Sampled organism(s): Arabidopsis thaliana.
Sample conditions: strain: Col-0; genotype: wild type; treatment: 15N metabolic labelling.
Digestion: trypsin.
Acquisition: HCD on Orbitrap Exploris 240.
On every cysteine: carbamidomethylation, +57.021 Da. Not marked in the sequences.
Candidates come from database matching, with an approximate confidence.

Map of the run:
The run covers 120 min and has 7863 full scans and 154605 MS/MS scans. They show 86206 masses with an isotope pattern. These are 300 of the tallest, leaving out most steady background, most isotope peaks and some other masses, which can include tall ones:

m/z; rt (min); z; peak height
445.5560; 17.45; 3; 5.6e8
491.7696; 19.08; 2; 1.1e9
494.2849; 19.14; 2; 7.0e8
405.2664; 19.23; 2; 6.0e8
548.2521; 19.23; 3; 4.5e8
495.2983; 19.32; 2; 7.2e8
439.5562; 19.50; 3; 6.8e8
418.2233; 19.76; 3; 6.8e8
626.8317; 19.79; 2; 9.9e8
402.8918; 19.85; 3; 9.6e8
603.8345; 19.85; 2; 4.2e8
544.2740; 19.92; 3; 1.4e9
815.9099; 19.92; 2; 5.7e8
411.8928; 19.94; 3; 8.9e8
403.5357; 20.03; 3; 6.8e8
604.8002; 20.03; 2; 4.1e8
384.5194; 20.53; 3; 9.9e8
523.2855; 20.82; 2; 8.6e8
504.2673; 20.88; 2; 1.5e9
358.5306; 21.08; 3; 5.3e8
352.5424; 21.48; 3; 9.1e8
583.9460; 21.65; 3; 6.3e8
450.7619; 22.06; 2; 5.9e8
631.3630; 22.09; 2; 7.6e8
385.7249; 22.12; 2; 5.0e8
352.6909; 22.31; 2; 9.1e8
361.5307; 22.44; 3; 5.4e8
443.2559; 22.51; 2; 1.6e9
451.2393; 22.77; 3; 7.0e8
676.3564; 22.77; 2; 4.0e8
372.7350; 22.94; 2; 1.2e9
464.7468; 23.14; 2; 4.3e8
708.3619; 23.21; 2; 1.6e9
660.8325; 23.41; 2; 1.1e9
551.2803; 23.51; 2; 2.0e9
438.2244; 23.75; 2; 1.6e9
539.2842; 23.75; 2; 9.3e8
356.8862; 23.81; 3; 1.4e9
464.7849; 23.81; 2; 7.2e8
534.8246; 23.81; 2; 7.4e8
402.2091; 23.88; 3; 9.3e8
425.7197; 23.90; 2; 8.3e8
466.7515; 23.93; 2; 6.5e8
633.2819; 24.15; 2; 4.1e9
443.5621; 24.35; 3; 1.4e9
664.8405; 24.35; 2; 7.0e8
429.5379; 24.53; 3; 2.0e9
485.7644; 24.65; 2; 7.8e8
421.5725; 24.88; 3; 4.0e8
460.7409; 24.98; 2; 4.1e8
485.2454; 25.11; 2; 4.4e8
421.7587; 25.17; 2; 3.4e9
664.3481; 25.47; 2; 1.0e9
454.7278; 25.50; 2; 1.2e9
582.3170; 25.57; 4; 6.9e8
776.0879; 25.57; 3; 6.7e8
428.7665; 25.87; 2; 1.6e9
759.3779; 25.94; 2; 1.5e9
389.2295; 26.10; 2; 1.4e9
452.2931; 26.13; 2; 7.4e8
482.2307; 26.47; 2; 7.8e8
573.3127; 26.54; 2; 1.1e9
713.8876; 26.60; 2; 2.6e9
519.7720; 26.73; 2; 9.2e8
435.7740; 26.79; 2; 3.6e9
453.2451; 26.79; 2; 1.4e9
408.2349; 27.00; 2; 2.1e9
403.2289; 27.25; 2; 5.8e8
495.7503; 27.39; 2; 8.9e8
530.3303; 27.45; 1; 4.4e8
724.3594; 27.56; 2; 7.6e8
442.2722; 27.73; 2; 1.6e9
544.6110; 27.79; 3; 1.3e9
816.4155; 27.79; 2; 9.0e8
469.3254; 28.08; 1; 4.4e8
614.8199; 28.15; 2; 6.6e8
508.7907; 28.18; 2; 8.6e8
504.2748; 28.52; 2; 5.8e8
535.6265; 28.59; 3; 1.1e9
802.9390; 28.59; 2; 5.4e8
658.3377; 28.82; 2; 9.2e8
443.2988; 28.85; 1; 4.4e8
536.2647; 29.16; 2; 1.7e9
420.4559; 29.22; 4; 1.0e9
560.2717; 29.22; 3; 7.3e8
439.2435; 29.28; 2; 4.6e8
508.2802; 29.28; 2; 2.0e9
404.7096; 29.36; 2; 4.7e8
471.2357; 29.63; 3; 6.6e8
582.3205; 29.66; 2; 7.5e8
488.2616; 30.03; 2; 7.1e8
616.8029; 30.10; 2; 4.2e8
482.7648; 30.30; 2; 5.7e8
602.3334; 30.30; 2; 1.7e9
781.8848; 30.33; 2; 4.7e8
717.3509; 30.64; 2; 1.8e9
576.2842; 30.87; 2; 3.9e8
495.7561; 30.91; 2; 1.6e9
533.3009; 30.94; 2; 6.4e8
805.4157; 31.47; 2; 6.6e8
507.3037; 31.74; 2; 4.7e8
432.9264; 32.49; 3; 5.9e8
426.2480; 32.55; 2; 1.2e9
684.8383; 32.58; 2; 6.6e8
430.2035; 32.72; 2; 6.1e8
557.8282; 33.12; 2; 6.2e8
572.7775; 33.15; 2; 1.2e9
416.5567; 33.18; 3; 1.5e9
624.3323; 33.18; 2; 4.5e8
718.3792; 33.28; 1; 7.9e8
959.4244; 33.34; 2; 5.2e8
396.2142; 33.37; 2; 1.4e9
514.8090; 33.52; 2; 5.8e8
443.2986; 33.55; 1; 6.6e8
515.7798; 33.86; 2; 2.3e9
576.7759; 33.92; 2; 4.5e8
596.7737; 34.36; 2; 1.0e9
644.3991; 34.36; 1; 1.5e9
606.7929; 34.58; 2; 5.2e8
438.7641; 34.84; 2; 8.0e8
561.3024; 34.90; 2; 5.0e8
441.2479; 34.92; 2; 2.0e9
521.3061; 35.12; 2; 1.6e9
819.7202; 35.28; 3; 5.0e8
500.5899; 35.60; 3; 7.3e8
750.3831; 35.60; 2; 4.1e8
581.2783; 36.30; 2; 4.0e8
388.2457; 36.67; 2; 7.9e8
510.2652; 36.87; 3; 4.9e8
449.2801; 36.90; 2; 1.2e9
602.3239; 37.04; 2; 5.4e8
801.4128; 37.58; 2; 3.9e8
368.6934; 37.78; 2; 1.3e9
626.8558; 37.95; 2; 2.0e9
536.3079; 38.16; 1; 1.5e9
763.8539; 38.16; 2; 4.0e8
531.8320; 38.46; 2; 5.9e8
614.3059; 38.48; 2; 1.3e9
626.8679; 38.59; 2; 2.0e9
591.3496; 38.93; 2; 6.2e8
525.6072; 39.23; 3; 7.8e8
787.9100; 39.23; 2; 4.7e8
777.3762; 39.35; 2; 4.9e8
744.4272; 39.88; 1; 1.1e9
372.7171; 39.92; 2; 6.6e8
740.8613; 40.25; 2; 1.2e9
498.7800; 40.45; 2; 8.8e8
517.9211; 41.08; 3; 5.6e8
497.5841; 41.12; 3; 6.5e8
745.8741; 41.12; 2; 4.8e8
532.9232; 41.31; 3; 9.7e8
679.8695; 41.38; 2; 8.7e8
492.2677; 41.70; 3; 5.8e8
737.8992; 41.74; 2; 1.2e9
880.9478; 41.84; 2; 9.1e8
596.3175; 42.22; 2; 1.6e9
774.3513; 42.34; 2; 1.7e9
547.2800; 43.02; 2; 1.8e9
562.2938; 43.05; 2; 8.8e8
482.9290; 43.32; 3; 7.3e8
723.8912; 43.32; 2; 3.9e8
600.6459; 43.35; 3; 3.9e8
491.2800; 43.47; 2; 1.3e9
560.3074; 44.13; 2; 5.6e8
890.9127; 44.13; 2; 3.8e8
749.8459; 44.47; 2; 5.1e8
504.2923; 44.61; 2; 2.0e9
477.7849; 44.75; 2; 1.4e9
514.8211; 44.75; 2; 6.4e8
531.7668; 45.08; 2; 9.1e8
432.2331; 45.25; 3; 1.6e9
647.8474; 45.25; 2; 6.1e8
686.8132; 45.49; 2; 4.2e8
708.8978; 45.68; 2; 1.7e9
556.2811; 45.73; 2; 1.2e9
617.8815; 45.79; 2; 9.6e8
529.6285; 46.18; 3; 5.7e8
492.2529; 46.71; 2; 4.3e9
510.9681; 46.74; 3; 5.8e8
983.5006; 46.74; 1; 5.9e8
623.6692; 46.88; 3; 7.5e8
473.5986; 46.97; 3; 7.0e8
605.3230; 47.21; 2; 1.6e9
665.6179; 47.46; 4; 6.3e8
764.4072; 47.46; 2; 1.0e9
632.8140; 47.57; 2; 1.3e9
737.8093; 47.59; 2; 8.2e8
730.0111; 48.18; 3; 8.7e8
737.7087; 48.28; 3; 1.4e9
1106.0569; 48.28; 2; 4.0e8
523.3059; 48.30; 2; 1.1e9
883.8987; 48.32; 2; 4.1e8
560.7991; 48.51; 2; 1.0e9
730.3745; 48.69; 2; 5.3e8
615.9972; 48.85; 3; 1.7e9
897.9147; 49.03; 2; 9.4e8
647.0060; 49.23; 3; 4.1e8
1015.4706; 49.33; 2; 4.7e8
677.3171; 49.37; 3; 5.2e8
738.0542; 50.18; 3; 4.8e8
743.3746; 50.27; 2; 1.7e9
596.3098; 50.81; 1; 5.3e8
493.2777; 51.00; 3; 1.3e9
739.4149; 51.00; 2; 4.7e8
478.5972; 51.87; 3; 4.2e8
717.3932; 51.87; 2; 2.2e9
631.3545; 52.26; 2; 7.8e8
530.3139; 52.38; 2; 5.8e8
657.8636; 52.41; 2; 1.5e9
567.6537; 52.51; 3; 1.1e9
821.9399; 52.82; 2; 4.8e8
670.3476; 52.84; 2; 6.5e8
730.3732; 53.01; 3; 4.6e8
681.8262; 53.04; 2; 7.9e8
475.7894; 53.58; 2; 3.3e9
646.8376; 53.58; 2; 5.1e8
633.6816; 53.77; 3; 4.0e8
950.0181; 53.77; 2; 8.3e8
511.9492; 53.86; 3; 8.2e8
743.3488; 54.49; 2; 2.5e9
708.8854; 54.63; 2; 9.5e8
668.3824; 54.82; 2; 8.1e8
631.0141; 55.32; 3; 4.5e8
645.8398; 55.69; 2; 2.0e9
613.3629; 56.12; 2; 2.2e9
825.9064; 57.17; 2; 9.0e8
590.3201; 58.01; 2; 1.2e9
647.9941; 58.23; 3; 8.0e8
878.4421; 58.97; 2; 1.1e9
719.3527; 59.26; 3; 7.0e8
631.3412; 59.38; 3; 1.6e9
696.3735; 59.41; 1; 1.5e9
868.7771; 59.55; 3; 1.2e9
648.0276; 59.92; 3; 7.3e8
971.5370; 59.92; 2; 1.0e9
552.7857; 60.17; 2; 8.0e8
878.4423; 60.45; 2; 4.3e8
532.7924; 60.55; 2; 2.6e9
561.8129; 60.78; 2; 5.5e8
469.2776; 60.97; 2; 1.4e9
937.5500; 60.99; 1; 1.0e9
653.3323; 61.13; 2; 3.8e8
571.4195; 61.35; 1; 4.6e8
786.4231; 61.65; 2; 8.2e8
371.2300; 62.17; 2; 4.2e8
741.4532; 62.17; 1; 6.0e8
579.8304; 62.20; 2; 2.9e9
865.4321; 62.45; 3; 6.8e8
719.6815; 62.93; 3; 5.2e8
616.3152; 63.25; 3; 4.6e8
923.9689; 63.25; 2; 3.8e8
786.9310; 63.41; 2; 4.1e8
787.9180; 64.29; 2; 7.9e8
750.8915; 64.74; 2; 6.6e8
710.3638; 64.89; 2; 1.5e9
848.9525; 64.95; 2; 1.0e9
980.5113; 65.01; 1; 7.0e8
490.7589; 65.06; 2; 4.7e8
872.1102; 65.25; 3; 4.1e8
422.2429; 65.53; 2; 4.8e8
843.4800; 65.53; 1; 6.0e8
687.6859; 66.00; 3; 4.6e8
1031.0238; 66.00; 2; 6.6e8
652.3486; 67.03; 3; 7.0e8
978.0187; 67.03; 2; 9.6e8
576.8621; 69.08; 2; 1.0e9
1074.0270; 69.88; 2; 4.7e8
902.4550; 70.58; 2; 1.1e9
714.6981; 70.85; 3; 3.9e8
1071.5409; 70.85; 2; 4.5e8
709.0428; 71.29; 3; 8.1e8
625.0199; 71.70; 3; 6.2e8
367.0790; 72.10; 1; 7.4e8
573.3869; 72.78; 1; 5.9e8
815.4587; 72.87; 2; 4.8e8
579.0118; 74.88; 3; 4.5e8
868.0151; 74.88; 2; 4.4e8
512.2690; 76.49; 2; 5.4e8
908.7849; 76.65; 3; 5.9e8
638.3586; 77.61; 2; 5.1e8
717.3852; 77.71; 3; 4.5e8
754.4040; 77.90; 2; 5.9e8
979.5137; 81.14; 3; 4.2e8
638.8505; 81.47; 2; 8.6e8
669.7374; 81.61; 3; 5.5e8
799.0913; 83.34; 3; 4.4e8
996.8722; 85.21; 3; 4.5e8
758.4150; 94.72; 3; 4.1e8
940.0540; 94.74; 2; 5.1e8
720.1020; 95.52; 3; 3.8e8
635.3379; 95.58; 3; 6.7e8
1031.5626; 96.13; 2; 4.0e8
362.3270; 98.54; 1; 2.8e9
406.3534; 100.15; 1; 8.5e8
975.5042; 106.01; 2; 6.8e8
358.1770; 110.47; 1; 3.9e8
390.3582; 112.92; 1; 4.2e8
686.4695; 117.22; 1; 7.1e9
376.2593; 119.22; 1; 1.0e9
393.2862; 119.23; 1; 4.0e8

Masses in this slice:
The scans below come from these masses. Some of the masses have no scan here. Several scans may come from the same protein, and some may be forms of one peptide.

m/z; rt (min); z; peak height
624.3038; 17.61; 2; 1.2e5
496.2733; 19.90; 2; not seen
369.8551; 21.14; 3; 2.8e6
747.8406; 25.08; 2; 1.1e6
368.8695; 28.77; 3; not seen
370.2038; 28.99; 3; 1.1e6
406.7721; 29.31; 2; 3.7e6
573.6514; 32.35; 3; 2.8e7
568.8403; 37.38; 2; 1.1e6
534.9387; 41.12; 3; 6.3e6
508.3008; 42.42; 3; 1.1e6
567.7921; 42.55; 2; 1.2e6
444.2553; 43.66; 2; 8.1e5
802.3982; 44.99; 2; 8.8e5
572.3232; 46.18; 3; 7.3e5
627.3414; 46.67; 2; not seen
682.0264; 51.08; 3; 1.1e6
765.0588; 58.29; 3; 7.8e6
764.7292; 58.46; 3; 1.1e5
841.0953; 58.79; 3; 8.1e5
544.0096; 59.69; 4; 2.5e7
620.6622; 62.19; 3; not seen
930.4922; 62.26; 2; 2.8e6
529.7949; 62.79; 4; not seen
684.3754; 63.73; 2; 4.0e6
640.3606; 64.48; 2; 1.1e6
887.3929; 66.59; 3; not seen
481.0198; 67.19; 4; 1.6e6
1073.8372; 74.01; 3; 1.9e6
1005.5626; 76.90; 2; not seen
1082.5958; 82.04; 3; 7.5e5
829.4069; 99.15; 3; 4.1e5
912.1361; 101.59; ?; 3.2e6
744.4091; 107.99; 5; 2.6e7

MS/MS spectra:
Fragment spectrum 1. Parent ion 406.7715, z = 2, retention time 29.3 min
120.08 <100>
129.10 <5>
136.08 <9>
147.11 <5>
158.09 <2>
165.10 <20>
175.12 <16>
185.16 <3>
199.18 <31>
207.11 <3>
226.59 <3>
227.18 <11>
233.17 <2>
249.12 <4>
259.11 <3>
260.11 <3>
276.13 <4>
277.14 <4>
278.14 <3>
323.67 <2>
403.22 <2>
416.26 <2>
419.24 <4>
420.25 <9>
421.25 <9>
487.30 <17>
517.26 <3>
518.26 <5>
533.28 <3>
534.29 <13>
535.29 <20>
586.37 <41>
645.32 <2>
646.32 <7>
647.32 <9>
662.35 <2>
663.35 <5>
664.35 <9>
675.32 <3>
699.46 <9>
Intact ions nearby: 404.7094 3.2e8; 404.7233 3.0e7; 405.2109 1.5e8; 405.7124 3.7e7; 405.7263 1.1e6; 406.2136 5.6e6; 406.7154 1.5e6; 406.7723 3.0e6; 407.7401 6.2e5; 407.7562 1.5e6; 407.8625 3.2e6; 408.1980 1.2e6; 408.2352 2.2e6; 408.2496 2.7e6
Annotated peaks:
586.37	y5
199.18	a2
487.30	y4
175.12	y1
227.18	b2
699.46	y6
416.26	y3
158.09	y1-NH3
Call: LLVAQIR (confidence 98%)

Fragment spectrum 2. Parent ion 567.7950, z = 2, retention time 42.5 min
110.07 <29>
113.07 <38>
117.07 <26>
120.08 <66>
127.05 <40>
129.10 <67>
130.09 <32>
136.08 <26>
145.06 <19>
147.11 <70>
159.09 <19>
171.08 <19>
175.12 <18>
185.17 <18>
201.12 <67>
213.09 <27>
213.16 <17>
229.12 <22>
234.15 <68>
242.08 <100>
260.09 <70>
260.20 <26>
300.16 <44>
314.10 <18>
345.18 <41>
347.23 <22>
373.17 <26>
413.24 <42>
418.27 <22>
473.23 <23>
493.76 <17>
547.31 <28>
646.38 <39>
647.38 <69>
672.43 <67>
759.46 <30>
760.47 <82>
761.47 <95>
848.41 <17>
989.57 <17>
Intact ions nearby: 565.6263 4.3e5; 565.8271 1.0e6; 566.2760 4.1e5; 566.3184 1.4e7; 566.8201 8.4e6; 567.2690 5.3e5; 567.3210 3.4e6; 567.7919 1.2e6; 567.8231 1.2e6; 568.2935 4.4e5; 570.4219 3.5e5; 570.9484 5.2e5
Annotated peaks:
147.11	y1
672.43	y6
129.10	y1-H2O
130.09	y1-NH3
260.20	y2
314.10	b3-H2O
Call: ESDMGEILLK (confidence 90%)

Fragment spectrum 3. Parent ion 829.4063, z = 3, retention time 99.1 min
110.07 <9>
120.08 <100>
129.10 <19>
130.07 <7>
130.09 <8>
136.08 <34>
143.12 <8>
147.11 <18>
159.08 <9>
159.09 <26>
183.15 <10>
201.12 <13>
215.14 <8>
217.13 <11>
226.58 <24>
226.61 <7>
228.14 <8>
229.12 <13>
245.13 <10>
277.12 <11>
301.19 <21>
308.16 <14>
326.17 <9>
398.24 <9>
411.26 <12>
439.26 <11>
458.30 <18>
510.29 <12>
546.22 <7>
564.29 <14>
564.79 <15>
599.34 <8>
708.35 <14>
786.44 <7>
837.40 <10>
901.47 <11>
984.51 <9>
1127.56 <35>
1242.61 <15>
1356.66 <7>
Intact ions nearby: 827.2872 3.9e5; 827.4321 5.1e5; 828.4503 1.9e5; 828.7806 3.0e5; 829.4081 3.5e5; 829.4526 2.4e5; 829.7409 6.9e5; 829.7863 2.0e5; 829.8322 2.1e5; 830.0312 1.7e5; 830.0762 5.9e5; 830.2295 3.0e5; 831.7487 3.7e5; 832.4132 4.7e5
Annotated peaks:
120.08	imm F
1127.56	y9
136.08	imm Y
129.10	y1-H2O
147.11	y1
1242.61	y10
564.79	y9++ isotope
564.29	y9++
308.16	b3-H2O
708.35	b7-H2O
229.12	internal ID
201.12	internal ID-CO
510.29	y4
411.26	a4
277.12	internal EF
901.47	y7
439.26	b4
837.40	b8-H2O
326.17	b3
159.08	internal GT
130.09	y1-NH3
215.14	internal TL
786.44	y6
Call: (pyro)-QTLLGTEEFEIDPEDYITYVK (confidence 90%)

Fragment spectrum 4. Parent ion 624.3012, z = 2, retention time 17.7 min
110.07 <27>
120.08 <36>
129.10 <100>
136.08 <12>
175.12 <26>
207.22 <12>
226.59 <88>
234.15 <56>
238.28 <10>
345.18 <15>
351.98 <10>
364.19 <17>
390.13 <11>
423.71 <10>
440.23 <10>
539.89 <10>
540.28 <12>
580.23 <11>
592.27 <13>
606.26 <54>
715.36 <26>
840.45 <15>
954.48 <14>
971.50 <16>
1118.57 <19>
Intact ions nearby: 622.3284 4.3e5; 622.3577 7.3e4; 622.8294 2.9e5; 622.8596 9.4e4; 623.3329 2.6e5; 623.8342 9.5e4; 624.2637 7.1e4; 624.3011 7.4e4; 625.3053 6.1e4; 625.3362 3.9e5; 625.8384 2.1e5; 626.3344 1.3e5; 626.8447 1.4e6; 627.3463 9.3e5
Annotated peaks: none made
Call: unassigned

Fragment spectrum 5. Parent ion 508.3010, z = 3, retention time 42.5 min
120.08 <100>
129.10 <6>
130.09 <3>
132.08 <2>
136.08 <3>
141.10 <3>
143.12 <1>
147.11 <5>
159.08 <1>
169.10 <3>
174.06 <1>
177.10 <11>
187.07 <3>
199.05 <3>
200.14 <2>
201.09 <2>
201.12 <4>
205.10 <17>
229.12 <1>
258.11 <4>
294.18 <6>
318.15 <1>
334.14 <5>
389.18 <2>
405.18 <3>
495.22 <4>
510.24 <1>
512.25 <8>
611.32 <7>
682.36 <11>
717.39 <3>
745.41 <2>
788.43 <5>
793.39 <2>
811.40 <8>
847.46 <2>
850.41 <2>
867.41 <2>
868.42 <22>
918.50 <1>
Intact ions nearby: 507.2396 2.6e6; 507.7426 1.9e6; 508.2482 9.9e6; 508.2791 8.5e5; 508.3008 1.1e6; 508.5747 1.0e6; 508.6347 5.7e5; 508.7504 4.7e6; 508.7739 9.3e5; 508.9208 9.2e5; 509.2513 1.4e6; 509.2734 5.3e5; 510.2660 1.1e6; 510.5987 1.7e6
Annotated peaks:
120.08	imm F
745.41	y7
Call: RLIPGVAAPAFPGTR (confidence 60%) or something unlisted (confidence 40%)

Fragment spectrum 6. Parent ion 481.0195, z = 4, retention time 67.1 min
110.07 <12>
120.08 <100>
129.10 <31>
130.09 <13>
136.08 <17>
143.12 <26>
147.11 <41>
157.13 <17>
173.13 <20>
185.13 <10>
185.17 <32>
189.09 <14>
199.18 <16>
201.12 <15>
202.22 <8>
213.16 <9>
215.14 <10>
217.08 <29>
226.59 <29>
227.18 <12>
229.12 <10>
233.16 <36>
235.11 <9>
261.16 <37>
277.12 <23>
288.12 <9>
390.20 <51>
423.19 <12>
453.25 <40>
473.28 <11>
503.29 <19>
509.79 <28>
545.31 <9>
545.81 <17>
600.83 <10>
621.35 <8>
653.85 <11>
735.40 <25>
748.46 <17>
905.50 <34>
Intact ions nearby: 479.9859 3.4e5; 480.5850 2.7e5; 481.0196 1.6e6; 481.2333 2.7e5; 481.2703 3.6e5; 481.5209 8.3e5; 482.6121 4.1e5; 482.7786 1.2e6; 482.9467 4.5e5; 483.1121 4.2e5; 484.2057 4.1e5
Annotated peaks:
120.08	imm F
390.20	b3
147.11	y1
453.25	y8++
261.16	b2
233.16	a2
905.50	y8
129.10	y1-H2O
217.08	internal SE
509.79	y9++
735.40	y6
277.12	internal FE
173.13	internal LS-CO
503.29	b4
157.13	internal AL-CO
199.18	internal LL-CO
201.12	internal LS
189.09	internal SE-CO
130.09	y1-NH3
110.07	imm H
227.18	internal LL
185.13	internal AL
600.83	y11-H2O++
288.12	internal SEA
545.31	y10++
621.35	y5
Call: LFELLSEALGLNSHHLK (confidence 99%)

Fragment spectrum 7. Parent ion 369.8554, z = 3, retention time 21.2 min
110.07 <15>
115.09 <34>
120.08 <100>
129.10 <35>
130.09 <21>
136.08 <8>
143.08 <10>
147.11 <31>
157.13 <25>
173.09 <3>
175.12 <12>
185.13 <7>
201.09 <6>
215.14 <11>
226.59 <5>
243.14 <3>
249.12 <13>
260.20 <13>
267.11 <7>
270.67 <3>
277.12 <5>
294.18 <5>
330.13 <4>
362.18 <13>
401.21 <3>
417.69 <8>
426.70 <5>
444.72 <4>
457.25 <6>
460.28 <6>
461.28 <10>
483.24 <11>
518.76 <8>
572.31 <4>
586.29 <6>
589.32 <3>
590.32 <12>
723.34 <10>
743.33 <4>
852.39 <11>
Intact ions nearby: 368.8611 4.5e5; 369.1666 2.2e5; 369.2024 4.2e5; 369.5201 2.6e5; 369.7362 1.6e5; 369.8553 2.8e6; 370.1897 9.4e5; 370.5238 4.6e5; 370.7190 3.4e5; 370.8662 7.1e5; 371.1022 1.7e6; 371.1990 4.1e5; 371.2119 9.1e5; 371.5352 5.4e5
Annotated peaks:
120.08	imm F
129.10	y1-H2O
115.09	a2
147.11	y1
157.13	internal AL-CO
130.09	y1-NH3
110.07	imm H
362.18	y5++
483.24	y7++
215.14	internal LE-CO
852.39	y6
143.08	b2
723.34	y5
417.69	y6-H2O++
518.76	y8++
136.08	imm Y
267.11	internal EH
185.13	internal AL
457.25	y3
586.29	y4
294.18	y2
426.70	y6++
243.14	internal LE
Call: AALEHEYFK (confidence 99%)

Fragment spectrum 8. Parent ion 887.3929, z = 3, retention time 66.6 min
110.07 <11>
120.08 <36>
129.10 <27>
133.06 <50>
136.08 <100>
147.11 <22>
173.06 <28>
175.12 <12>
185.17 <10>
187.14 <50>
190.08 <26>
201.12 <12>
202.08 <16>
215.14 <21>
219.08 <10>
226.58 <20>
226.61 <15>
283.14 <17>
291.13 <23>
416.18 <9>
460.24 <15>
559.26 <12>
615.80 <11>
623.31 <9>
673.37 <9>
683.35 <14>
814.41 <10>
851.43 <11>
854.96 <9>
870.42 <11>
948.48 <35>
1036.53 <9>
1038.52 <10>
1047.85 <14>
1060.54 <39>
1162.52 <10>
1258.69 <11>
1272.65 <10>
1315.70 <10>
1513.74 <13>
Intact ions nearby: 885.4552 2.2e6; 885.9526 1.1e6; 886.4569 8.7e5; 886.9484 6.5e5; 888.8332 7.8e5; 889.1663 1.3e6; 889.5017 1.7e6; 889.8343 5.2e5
Annotated peaks:
136.08	imm Y
948.48	y8
129.10	y1-H2O
147.11	y1
460.24	y4
851.43	y7
623.31	y5
Call: MGTM(ox)VDDINAYSYAYPLDYPSEK selected as M+1 (confidence 50%) or M(ox)GTMVDDINAYSYAYPLDYPSEK selected as M+1 (confidence 5%) or something unlisted (confidence 45%)
The site of the modification is ambiguous.

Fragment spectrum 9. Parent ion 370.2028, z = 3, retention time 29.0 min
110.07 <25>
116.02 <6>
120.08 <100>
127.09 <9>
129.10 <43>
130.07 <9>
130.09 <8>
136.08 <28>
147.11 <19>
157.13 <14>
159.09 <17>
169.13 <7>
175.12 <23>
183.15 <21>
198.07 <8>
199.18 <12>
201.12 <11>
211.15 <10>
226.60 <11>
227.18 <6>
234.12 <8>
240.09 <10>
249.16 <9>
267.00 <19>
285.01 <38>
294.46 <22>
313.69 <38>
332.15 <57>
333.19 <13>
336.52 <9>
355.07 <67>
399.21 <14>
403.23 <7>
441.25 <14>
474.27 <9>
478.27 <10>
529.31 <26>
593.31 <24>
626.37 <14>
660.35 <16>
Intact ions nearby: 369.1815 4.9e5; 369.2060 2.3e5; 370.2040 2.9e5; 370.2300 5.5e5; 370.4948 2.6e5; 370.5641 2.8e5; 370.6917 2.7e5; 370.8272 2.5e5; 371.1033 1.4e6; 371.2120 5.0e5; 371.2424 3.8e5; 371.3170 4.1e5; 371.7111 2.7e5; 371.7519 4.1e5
Annotated peaks:
110.07	imm H
175.12	y1
159.09	imm W
660.35	y5
399.21	y6++
474.27	y4
336.52	y8+++
403.23	y3
Call: TPLHWAIDR (confidence 90%)

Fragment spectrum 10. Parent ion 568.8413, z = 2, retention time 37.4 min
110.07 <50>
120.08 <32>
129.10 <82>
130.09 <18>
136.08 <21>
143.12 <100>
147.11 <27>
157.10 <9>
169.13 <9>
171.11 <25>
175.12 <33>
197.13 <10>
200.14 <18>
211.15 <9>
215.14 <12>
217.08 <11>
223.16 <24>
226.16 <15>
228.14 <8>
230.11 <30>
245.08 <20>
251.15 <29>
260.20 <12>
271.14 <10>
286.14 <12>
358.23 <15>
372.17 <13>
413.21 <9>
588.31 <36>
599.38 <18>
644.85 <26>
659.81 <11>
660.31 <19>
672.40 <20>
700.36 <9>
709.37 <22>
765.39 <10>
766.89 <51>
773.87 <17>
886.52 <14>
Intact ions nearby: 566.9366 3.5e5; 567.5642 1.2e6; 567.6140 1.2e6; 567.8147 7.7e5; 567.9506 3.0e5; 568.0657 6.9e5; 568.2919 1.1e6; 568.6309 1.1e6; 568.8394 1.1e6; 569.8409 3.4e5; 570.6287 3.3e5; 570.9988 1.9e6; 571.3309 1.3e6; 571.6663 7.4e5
Annotated peaks:
129.10	y1-H2O
110.07	imm H
251.15	b2
147.11	y1
223.16	a2
672.40	y6
130.09	y1-NH3
886.52	y8
260.20	y2
413.21	internal PTVD
Call: HLTIPTVDLK (confidence 90%)

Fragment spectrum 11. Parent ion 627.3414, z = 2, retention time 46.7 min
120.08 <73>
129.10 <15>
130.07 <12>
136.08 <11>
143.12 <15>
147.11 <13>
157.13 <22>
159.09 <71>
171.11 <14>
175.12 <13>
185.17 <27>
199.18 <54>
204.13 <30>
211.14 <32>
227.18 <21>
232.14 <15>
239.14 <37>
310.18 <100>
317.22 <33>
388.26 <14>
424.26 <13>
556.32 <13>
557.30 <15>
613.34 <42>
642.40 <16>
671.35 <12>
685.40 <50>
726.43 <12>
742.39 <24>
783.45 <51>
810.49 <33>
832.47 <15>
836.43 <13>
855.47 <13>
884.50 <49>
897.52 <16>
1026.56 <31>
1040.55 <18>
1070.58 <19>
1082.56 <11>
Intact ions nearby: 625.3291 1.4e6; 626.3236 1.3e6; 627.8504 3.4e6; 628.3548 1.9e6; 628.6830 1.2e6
Annotated peaks:
120.08	imm F
685.40	y6
832.47	y7
143.12	a2
171.11	b2
175.12	y1
1082.56	y9
136.08	imm Y
Call: VASYFPSVNLR selected as M+1 (confidence 80%) or something unlisted (confidence 20%)

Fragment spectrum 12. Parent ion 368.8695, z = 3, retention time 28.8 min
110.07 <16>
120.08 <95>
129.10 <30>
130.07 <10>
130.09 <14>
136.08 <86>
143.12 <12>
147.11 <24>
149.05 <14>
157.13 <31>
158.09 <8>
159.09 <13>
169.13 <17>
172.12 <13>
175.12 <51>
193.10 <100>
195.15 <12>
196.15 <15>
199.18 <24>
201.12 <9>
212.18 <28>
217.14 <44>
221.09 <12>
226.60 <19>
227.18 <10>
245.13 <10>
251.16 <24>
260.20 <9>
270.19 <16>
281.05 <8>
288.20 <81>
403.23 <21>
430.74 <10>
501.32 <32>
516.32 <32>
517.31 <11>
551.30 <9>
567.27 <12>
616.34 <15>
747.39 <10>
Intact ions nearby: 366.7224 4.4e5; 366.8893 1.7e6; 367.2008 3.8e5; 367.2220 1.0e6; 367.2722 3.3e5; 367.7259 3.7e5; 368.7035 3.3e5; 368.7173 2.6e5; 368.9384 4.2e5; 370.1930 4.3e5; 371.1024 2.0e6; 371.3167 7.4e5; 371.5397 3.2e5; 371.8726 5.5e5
Annotated peaks:
175.12	y1
217.14	a2
501.32	y4
251.16	y4++
616.34	y5
430.74	y7++
245.13	b2
747.39	y6
158.09	y1-NH3
Call: MLLMDPTKR (confidence 90%)

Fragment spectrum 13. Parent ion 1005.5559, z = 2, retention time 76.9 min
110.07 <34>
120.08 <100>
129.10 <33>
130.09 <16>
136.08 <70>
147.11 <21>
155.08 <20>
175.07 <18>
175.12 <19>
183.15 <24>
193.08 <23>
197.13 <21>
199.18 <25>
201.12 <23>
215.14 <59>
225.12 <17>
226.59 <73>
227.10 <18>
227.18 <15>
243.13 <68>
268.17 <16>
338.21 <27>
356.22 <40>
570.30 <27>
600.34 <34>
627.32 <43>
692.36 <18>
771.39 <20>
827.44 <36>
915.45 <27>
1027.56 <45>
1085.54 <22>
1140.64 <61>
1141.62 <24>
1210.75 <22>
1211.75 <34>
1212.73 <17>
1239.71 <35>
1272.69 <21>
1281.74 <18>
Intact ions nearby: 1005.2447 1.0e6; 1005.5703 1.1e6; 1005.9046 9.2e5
Annotated peaks:
1140.64	y11
1027.56	y10
627.32	y6
827.44	y8
1239.71	y12
570.30	y5
771.39	b7
175.12	y1
268.17	internal IGP
Call: VDLTDNLVISISIGPPNSR (confidence 90%)

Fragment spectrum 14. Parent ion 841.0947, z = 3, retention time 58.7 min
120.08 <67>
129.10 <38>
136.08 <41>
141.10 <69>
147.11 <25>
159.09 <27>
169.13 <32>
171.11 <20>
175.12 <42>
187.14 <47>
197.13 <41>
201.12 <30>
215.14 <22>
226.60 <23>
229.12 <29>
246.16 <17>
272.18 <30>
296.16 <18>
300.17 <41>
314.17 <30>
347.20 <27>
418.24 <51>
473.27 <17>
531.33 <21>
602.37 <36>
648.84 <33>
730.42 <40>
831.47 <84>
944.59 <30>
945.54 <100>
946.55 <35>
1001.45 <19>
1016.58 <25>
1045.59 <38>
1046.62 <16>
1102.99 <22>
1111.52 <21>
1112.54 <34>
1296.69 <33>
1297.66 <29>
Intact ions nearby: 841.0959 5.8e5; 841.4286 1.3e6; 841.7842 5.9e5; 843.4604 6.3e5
Annotated peaks:
831.47	y8
418.24	y4
175.12	y1
730.42	y7
1045.59	y10
602.37	y6
347.20	y3
531.33	y5
171.11	b2
1001.45	b11-H2O
246.16	y2
Call: VAMQSAEASGSLSEQTLTQALATAR (confidence 90%)

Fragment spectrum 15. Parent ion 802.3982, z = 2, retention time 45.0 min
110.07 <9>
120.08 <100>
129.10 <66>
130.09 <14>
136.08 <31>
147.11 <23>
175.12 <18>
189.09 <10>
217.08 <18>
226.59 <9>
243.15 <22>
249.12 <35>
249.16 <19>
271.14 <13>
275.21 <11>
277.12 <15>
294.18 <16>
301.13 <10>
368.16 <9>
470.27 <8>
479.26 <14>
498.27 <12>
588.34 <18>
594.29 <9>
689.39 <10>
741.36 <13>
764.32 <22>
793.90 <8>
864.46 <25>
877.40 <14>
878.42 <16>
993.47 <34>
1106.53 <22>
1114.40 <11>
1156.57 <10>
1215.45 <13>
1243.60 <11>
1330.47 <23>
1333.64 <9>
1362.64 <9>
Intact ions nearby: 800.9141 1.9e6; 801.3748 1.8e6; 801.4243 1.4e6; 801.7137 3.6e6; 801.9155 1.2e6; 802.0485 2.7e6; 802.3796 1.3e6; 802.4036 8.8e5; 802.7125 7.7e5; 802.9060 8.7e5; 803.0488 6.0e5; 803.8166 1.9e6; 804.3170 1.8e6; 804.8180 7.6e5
Annotated peaks:
120.08	imm F
129.10	y1-H2O
147.11	y1
243.15	a4
1106.53	y9
294.18	y2
878.42	y7
479.26	y4
130.09	y1-NH3
741.36	y6
271.14	b4
498.27	b6
110.07	imm H
368.16	b5-NH3
594.29	y5
470.27	a6
Call: GGGVNLIDHFN(deam)GQFK (confidence 98%)

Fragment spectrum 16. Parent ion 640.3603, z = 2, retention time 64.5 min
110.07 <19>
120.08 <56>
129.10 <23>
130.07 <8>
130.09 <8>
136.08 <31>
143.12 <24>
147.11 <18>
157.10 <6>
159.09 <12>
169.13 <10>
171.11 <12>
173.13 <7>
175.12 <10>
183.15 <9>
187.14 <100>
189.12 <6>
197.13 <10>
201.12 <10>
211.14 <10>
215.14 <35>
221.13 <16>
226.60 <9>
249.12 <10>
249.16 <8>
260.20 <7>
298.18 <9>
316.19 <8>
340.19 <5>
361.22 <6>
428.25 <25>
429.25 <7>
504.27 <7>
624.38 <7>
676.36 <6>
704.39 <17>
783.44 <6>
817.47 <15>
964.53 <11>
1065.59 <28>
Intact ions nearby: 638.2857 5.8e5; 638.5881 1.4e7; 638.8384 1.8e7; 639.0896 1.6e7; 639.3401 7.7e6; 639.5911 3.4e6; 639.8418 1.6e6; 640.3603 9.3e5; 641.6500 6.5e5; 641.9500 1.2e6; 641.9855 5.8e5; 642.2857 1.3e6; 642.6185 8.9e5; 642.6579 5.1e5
Annotated peaks:
187.14	a2
120.08	imm F
215.14	b2
1065.59	y9
129.10	y1-H2O
147.11	y1
704.39	y6
221.13	internal TF-CO
817.47	y7
201.12	internal LS
249.12	internal TF
197.13	b2-H2O
298.18	b3-H2O
316.19	b3
130.09	y1-NH3
504.27	y4
260.20	y2
173.13	internal LS-CO
Call: TLTFLSLDEIK (confidence 99%)

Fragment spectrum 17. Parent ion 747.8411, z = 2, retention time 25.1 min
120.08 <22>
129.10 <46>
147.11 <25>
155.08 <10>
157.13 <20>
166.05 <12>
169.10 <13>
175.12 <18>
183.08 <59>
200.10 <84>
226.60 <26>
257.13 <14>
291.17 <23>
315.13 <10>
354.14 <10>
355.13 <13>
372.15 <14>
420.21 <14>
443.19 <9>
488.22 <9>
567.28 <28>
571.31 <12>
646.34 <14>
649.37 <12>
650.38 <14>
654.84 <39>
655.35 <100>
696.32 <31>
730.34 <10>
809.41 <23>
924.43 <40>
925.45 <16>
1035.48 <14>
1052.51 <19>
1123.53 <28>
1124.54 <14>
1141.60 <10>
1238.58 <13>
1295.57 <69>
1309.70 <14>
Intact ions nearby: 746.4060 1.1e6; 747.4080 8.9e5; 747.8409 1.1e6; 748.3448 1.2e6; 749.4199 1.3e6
Annotated peaks:
200.10	b2
1295.57	y12
183.08	b2-NH3
129.10	y1-H2O
924.43	y8
696.32	y6
567.28	y5
1123.53	y10
147.11	y1
809.41	y7
291.17	y3
120.08	imm F
372.15	b4
257.13	b3
420.21	y4
1238.58	y11
355.13	b4-NH3
315.13	internal DAQ
354.14	b4-H2O
443.19	b5
Call: AQGDAQDIEFEGSK (confidence 99%)

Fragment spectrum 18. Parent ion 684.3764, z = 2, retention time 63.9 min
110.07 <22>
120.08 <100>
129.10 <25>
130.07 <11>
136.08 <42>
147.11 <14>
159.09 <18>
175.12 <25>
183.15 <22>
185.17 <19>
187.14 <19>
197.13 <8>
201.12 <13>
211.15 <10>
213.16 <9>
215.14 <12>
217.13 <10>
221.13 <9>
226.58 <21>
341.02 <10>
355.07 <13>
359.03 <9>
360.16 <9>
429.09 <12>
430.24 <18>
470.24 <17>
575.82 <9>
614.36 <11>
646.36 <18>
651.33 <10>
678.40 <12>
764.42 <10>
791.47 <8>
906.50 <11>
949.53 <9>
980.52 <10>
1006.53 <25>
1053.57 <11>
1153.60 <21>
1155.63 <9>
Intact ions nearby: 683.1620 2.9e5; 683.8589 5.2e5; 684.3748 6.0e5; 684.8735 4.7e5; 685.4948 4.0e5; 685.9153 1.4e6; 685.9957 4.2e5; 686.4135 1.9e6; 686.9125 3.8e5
Annotated peaks:
120.08	imm F
175.12	y1
1006.53	y9
1153.60	y10
187.14	a2
215.14	b2
197.13	b2-H2O
Call: ITFGDTNLAIFR (confidence 90%)

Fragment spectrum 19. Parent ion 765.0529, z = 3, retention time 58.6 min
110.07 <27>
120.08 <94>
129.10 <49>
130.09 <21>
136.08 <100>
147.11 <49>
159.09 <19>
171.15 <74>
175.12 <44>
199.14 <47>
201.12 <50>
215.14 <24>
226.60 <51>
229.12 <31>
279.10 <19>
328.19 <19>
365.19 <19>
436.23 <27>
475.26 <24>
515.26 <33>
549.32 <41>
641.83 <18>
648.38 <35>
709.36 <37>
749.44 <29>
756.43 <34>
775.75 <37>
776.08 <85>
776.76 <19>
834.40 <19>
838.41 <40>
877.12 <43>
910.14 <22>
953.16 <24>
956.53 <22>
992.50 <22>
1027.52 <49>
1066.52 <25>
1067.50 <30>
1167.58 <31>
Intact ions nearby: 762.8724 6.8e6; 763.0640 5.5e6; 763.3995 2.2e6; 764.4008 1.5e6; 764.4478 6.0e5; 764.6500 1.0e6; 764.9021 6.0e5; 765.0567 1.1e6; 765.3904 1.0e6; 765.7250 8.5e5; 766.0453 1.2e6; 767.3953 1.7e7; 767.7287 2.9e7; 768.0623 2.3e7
Annotated peaks:
136.08	imm Y
120.08	imm F
201.12	internal VT
147.11	y1
129.10	y1-H2O
1027.52	b10
549.32	b6
838.41	y7
709.36	y6
648.38	b7
1167.58	y10
229.12	internal DL
749.44	b8
110.07	imm H
436.23	b5
1066.52	y9
475.26	y4
130.09	y1-NH3
279.10	internal YD
Call: GAHGIIVTYDVTDLESFNN(deam)VK (confidence 60%) or GAHGIIVTYDVTDLESFN(deam)NVK (confidence 35%)
The site of the modification is ambiguous.

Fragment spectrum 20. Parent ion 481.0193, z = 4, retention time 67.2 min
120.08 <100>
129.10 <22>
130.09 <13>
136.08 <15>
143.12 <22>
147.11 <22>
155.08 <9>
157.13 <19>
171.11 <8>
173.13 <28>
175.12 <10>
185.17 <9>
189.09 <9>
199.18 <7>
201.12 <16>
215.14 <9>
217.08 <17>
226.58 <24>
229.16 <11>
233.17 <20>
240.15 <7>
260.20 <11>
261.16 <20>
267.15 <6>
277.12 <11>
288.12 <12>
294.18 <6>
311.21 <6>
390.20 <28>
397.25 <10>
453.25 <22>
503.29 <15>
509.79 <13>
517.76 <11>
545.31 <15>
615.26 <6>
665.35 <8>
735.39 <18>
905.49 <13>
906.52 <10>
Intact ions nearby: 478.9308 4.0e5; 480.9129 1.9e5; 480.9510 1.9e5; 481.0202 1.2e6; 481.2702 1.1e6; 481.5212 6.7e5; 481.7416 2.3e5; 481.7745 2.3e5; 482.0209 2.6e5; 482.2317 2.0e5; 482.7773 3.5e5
Same precursor as scan 6 and at about the same time. Shared peaks include that scan's b3, b4, y1, y6, y8, y8++, y9++ and y10++.
Annotated peaks:
120.08	imm F
390.20	b3
173.13	internal LS-CO
129.10	y1-H2O
453.25	y8++
147.11	y1
143.12	internal LG-CO
261.16	b2
233.17	a2
735.39	y6
217.08	internal SE
201.12	internal LS
503.29	b4
545.31	y10++
130.09	y1-NH3
509.79	y9++
905.49	y8
288.12	internal SEA
277.12	internal FE
260.20	y2
397.25	y3
189.09	internal SE-CO
171.11	internal LG
Call: LFELLSEALGLNSHHLK (confidence 99%)

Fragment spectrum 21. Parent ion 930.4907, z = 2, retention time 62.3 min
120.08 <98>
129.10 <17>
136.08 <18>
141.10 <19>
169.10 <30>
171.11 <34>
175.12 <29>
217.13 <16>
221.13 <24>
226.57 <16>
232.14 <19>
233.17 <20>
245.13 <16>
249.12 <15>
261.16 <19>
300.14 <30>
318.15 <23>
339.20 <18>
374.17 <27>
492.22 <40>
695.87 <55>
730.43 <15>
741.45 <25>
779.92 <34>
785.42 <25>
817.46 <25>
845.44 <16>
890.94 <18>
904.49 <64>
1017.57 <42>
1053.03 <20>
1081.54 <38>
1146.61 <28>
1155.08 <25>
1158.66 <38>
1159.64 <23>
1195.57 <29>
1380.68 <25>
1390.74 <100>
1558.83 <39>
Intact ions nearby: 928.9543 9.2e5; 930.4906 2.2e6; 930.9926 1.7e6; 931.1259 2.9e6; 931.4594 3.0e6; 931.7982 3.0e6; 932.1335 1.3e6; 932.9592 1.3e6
Annotated peaks:
1390.74	y13
120.08	imm F
904.49	y9
695.87	y13++
1017.57	y10
1558.83	y15
171.11	b2
779.92	y15++
300.14	internal AMP
169.10	internal PA
175.12	y1
1146.61	y11
374.17	internal PFE
817.46	y8
141.10	internal PA-CO
232.14	y2
245.13	internal PF
845.44	y16++
217.13	internal PF-CO
730.43	y7
Call: VAMPAPFEISSGQVTIGR (confidence 99%)

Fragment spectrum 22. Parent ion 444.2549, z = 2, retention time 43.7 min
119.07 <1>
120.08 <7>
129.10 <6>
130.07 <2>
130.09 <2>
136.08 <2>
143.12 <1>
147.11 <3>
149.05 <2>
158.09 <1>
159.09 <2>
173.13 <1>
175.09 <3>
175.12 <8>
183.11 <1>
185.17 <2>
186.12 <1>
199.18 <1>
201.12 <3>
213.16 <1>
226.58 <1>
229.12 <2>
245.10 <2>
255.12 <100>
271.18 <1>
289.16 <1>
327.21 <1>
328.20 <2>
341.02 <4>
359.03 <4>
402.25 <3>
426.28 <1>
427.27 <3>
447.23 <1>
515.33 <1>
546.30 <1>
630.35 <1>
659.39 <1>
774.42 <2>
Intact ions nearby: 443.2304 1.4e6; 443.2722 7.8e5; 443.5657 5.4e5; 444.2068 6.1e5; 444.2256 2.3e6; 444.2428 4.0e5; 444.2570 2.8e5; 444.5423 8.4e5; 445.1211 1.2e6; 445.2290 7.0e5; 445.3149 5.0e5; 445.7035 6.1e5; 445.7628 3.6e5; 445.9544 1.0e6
Annotated peaks:
129.10	y1-H2O
201.12	a2
147.11	y1
774.42	y6
229.12	b2
130.09	y1-NH3
159.09	imm W
659.39	y5
447.23	y3
546.30	y4
Call: LDLVNWK (confidence 85%) or something unlisted (confidence 15%)

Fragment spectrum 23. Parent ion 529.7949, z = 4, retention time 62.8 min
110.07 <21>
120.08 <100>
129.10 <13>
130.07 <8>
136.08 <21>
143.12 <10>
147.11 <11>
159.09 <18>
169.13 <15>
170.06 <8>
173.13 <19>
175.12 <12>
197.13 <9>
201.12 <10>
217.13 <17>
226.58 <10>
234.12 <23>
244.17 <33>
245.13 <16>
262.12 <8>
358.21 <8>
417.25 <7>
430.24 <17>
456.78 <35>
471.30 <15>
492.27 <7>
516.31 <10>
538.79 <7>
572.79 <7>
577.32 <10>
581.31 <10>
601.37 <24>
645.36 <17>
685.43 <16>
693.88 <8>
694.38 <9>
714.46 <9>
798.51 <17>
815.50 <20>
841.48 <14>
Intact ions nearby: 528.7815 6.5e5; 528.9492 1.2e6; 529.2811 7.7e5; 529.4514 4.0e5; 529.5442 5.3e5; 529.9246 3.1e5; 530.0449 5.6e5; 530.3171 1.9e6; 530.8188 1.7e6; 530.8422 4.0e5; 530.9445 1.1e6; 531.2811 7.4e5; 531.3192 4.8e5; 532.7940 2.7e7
Annotated peaks:
120.08	imm F
110.07	imm H
159.09	imm W
645.36	y5
841.48	y7
175.12	y1
516.31	y4
581.31	b10++
417.25	y3
572.79	b10-NH3++
Call: WGLFHLVNHGIPVEVLER selected as M+1 (confidence 85%) or something unlisted (confidence 15%)

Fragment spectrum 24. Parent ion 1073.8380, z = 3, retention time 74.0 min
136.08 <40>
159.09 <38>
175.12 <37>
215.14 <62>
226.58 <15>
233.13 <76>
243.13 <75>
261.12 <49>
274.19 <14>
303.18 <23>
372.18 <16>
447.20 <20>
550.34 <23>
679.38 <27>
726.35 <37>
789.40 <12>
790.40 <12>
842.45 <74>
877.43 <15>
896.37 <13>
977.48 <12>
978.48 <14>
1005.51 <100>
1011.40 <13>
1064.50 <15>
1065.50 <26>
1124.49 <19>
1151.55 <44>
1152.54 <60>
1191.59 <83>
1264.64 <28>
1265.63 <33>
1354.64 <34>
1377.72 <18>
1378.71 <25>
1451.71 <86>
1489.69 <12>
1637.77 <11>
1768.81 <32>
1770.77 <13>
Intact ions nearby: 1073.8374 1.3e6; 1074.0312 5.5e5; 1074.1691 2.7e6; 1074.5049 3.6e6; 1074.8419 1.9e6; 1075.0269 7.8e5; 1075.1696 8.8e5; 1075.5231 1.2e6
Annotated peaks:
1005.51	y7
1451.71	y10
1191.59	y8
233.13	internal PY-CO
243.13	b2
842.45	y6
215.14	a2
1152.54	b11
261.12	internal PY
136.08	imm Y
159.09	imm W
175.12	y1
726.35	y10++
1354.64	y9
1768.81	b17
679.38	y5
550.34	y4
447.20	internal PYW
372.18	b3
274.19	y2
1637.77	y12
Call: LEESSVLDAHASDIDGEPYWYYEYLVR (confidence 99%)
Probable second peptide in the scan: TSYGFDVLLSSTSGPAFNAGR, 2+, precursor 1074.02. Ions: y3 303.18, y8 789.40, y12 1151.55, y13 1264.64, y14 1377.72

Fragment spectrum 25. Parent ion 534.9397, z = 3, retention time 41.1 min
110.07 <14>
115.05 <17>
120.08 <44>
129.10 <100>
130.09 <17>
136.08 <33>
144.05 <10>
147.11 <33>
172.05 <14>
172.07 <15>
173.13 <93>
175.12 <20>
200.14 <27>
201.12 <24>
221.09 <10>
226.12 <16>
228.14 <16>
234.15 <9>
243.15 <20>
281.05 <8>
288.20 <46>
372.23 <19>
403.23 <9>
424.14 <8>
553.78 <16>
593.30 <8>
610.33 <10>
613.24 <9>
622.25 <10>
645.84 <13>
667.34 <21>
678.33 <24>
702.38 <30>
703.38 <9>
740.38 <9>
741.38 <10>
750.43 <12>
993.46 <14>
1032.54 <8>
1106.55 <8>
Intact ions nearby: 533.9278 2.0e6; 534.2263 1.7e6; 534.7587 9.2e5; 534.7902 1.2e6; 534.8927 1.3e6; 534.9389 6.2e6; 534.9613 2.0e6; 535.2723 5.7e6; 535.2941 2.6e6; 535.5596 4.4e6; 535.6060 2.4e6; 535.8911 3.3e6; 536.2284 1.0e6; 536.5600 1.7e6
Relative to scan 15, the neutral mass is about 0.98 Da lighter. Recurring here: scan 15's y1. Shifted by that mass: scan 15's y5 to 593.30, y6 to 740.38.
Annotated peaks:
129.10	y1-H2O
120.08	imm F
147.11	y1
130.09	y1-NH3
115.05	b2
553.78	b11-H2O++
172.07	b3
110.07	imm H
740.38	y6
1106.55	b11-H2O
593.30	y5
Call: GGGVNLIDHFNGQFK (confidence 90%)

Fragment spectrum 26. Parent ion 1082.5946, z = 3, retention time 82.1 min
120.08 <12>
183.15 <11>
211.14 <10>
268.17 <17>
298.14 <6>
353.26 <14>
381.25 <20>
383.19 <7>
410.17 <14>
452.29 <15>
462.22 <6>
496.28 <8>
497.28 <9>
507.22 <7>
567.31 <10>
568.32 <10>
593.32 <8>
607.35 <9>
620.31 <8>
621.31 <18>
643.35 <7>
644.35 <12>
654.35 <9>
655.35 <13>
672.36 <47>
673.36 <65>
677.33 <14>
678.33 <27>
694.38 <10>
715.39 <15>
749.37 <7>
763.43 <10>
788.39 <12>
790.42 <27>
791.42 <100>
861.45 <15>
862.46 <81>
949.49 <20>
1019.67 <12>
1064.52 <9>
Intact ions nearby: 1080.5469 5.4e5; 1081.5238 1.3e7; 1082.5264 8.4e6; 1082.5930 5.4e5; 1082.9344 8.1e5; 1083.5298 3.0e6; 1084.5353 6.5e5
Annotated peaks:
791.42	y15-H2O++
381.25	internal LVPA
621.31	y11++
268.17	internal VPA
452.29	b9-NH3++
1019.67	b10
120.08	imm F
694.38	y6
607.35	y5
298.14	internal PAE
Call: IALGKPQVLVPAEISETSGLATDFISPYISK selected as M+1 (confidence 55%) or something unlisted (confidence 45%)

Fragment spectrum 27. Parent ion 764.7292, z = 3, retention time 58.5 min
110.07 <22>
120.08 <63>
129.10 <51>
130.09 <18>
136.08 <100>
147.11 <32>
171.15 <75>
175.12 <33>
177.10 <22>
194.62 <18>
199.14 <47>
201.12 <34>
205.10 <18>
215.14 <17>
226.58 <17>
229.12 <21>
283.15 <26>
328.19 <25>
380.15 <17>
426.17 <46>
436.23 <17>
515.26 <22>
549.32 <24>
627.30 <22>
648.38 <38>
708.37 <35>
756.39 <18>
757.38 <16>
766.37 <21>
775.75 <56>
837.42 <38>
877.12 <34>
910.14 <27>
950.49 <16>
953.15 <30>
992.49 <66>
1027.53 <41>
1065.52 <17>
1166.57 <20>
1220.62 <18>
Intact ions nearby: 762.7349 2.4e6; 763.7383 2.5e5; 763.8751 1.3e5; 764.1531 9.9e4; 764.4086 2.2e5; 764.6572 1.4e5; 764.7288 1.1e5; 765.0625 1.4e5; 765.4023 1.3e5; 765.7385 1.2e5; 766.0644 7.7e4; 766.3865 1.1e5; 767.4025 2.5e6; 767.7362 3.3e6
Annotated peaks:
136.08	imm Y
120.08	imm F
129.10	y1-H2O
1027.53	b10
648.38	b7
837.42	y7
708.37	y6
147.11	y1
549.32	b6
110.07	imm H
229.12	y4-NH3++
1166.57	y10
130.09	y1-NH3
436.23	b5
1065.52	y9
380.15	internal TYD
950.49	y8
Call: GAHGIIVTYDVTDLESFNNVK (confidence 99%)

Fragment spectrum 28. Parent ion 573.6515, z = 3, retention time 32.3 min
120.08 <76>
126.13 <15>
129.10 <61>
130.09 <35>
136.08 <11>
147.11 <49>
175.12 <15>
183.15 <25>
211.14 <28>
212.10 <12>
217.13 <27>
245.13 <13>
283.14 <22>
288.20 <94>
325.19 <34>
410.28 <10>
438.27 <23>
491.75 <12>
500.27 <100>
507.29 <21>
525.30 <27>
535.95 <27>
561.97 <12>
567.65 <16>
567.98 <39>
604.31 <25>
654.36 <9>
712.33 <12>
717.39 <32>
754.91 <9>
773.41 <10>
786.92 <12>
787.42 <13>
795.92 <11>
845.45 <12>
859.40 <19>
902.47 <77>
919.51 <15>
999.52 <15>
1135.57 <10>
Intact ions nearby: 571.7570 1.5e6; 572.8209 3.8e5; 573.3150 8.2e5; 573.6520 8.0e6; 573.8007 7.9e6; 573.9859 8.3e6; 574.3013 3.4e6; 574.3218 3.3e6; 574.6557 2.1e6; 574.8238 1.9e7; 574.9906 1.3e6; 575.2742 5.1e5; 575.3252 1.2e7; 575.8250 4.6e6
Annotated peaks:
288.20	y2
120.08	imm F
567.98	precursor-NH3+++
325.19	b3
525.30	b5
438.27	b4
507.29	b5-H2O
567.65	precursor-H2O+++
175.12	y1
410.28	a4
654.36	b6-H2O
Call: LNPISFNRARFDLR (confidence 60%) or LPNISFNRARFDLR (confidence 30%)
The order of two neighbouring residues is in doubt.
Probable second peptide in the scan: FPGQLNSDLR, 2+, precursor 573.80. Ions: b2 245.13, y5 604.31, y6 717.39, y7 845.45, b8 859.40, y8 902.47, y9 999.52

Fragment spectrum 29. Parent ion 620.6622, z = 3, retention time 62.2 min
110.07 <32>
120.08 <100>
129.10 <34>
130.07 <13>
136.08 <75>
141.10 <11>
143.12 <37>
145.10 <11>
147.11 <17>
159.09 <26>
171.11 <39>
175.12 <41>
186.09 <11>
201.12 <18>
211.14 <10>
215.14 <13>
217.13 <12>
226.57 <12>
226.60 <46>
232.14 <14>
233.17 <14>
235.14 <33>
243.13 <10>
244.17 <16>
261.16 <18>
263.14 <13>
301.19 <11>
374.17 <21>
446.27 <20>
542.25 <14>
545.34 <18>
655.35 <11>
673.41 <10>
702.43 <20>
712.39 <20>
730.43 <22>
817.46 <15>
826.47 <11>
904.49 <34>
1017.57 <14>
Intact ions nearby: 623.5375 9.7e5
The same neutral mass as scan 21, at another charge and at about the same time. Shared peaks include scan 21's b2, y1, y2, y7, y8, y9 and y10.
Annotated peaks:
120.08	imm F
175.12	y1
171.11	b2
143.12	a2
904.49	y9
730.43	y7
374.17	internal PFE
446.27	y4
545.34	y5
817.46	y8
232.14	y2
1017.57	y10
655.35	internal PAPFEI
673.41	y6
Call: VAMPAPFEISSGQVTIGR (confidence 99%)

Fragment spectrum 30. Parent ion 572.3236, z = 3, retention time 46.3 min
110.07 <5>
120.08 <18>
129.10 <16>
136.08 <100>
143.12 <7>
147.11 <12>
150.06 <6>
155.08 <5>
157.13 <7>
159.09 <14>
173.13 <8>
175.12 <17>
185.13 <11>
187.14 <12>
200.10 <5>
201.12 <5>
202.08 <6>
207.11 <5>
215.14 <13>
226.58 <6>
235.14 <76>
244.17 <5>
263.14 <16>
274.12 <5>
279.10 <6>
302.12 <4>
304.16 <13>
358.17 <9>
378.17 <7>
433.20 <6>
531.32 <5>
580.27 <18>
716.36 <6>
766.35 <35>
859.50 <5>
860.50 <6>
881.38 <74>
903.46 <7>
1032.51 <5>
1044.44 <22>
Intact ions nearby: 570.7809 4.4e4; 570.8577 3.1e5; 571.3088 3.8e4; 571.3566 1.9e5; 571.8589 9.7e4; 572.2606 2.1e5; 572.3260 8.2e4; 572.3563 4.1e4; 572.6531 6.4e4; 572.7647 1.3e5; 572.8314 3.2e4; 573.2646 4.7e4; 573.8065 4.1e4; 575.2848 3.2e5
Annotated peaks:
136.08	imm Y
235.14	a2
263.14	b2
129.10	y1-H2O
147.11	y1
716.36	y7
201.12	y2-NH3
Call: VYGPIKDLLSAENPAK (confidence 60%) or something unlisted (confidence 40%)
Probable second peptide in the scan: VYDWFEER, 2+, precursor 572.26. Ions: y1 175.12, y2 304.16, b3 378.17, y3 433.20, y4 580.27, y5 766.35, y6 881.38, y7 1044.44

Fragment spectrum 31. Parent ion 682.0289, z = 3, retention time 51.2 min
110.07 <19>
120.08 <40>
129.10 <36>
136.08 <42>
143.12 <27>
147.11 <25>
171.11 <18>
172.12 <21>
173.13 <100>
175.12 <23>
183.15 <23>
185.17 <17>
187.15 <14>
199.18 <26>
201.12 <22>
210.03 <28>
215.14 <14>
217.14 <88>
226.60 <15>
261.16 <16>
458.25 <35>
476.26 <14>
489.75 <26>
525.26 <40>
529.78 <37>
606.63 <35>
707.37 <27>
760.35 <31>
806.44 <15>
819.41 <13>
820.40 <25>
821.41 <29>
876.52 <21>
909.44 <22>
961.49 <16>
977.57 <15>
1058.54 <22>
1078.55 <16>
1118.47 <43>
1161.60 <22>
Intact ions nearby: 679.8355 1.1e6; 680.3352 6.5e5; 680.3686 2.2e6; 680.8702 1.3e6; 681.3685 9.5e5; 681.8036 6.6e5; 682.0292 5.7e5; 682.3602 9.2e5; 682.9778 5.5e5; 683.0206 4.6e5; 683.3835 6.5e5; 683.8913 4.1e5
Annotated peaks:
136.08	imm Y
529.78	y8++
458.25	y3
606.63	y15+++
199.18	a2
175.12	y1
909.44	y15++
1058.54	y8
961.49	y7
Call: LLPPTDSYVPPYKDPWR (confidence 90%)

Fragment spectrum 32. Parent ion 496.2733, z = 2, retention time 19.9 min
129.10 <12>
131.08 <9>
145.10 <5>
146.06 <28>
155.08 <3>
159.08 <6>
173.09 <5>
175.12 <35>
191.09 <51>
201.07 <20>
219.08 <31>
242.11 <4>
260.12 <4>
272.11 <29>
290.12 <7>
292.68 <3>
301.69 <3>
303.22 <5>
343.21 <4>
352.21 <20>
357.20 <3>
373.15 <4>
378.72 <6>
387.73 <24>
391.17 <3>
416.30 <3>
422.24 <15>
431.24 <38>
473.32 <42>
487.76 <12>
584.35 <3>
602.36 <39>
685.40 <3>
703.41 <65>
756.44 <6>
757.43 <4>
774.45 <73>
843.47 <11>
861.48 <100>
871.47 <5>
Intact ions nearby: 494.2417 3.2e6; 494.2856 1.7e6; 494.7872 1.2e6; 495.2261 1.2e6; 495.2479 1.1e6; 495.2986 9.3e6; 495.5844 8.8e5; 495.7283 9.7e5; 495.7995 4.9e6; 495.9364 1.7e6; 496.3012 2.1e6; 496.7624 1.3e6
Annotated peaks: none made
Call: not identified

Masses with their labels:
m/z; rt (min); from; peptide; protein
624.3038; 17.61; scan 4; no label; -
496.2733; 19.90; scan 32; no label; -
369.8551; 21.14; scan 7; AALEHEYFK; CDKA-1
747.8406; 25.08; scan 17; AQGDAQDIEFEGSK; MSR1
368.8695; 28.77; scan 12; MLLMDPTKR; CDKA-1
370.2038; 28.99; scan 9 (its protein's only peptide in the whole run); TPLHWAIDR; ACBP1 (or a close relative) (rests on one peptide)
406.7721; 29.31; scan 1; LLVAQIR; Uncharacterized protein (A0A384KTJ9)
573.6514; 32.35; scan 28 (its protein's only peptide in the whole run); LNPISFNRARFDLR (uncertain); At2g33270, if the peptide is right (rests on one peptide)
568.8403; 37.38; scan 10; HLTIPTVDLK; At1g03400
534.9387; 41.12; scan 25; GGGVNLIDHFNGQFK; hypothetical protein (A0A7G2ES21)
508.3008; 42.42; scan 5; RLIPGVAAPAFPGTR (uncertain); hypothetical protein (A0A7G2EBX1), if the peptide is right
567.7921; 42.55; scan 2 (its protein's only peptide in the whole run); ESDMGEILLK; hypothetical protein (A0A7G2EX33) (rests on one peptide)
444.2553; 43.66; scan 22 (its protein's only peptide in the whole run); LDLVNWK; SLH domain-containing protein (Q9LI75) (rests on one peptide)
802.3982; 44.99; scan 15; GGGVNLIDHFN(deam)GQFK; hypothetical protein (A0A7G2ES21)
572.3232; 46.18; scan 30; VYGPIKDLLSAENPAK (uncertain); At1g03400, if the peptide is right
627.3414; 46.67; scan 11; VASYFPSVNLR selected as M+1 (uncertain); MSR1, if the peptide is right
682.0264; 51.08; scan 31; LLPPTDSYVPPYKDPWR; PPD5
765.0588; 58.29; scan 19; GAHGIIVTYDVTDLESFNN(deam)VK (site uncertain); RABD2B (or a close relative)
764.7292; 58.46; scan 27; GAHGIIVTYDVTDLESFNNVK; RABD2B (or a close relative)
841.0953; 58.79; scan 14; VAMQSAEASGSLSEQTLTQALATAR; At4g08520
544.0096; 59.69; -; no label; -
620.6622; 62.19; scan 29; VAMPAPFEISSGQVTIGR; hypothetical protein (A0A7G2EBX1)
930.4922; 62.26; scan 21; VAMPAPFEISSGQVTIGR; hypothetical protein (A0A7G2EBX1)
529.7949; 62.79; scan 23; WGLFHLVNHGIPVEVLER selected as M+1; At1g03400
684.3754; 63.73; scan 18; ITFGDTNLAIFR; hypothetical protein (A0A7G2EBX1)
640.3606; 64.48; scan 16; TLTFLSLDEIK; EMB2768
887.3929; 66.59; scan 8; MGTM(ox)VDDINAYSYAYPLDYPSEK selected as M+1 (uncertain); PPD5, if the peptide is right
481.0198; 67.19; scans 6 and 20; LFELLSEALGLNSHHLK; At1g03400
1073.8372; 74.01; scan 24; LEESSVLDAHASDIDGEPYWYYEYLVR; PPD5
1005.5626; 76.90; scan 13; VDLTDNLVISISIGPPNSR; PPD5
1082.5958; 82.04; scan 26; IALGKPQVLVPAEISETSGLATDFISPYISK selected as M+1 (uncertain); MSR1, if the peptide is right
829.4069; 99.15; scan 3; (pyro)-QTLLGTEEFEIDPEDYITYVK; JAL35
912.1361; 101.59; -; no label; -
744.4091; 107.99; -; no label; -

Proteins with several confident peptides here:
- Scans 6, 10, 20 and 23: 3 peptides of 1-aminocyclopropane-1-carboxylate oxidase homolog 4 (At1g03400, Q94A78). These scans cover residues 53-62, 77-94 and 178-194 of its 351 residues. Scan 30 may belong here too.
- Scans 7 and 12: 2 peptides of Cyclin-dependent kinase A-1 (CDKA-1, P24100). These scans cover residues 267-275 and 280-288 of its 294 residues.
- Scans 13, 24 and 31: 3 peptides of PsbP domain-containing protein 5, chloroplastic (PPD5, P82715). These scans cover residues 147-165, 198-224 and 279-295 of its 297 residues. Scan 8 may belong here too.
- Scans 18, 21 and 29: 2 peptides of hypothetical protein (AT9943_LOCUS7317, A0A7G2EBX1). These scans cover residues 735-752 and 812-823 of its 840 residues. Scan 5 may belong here too.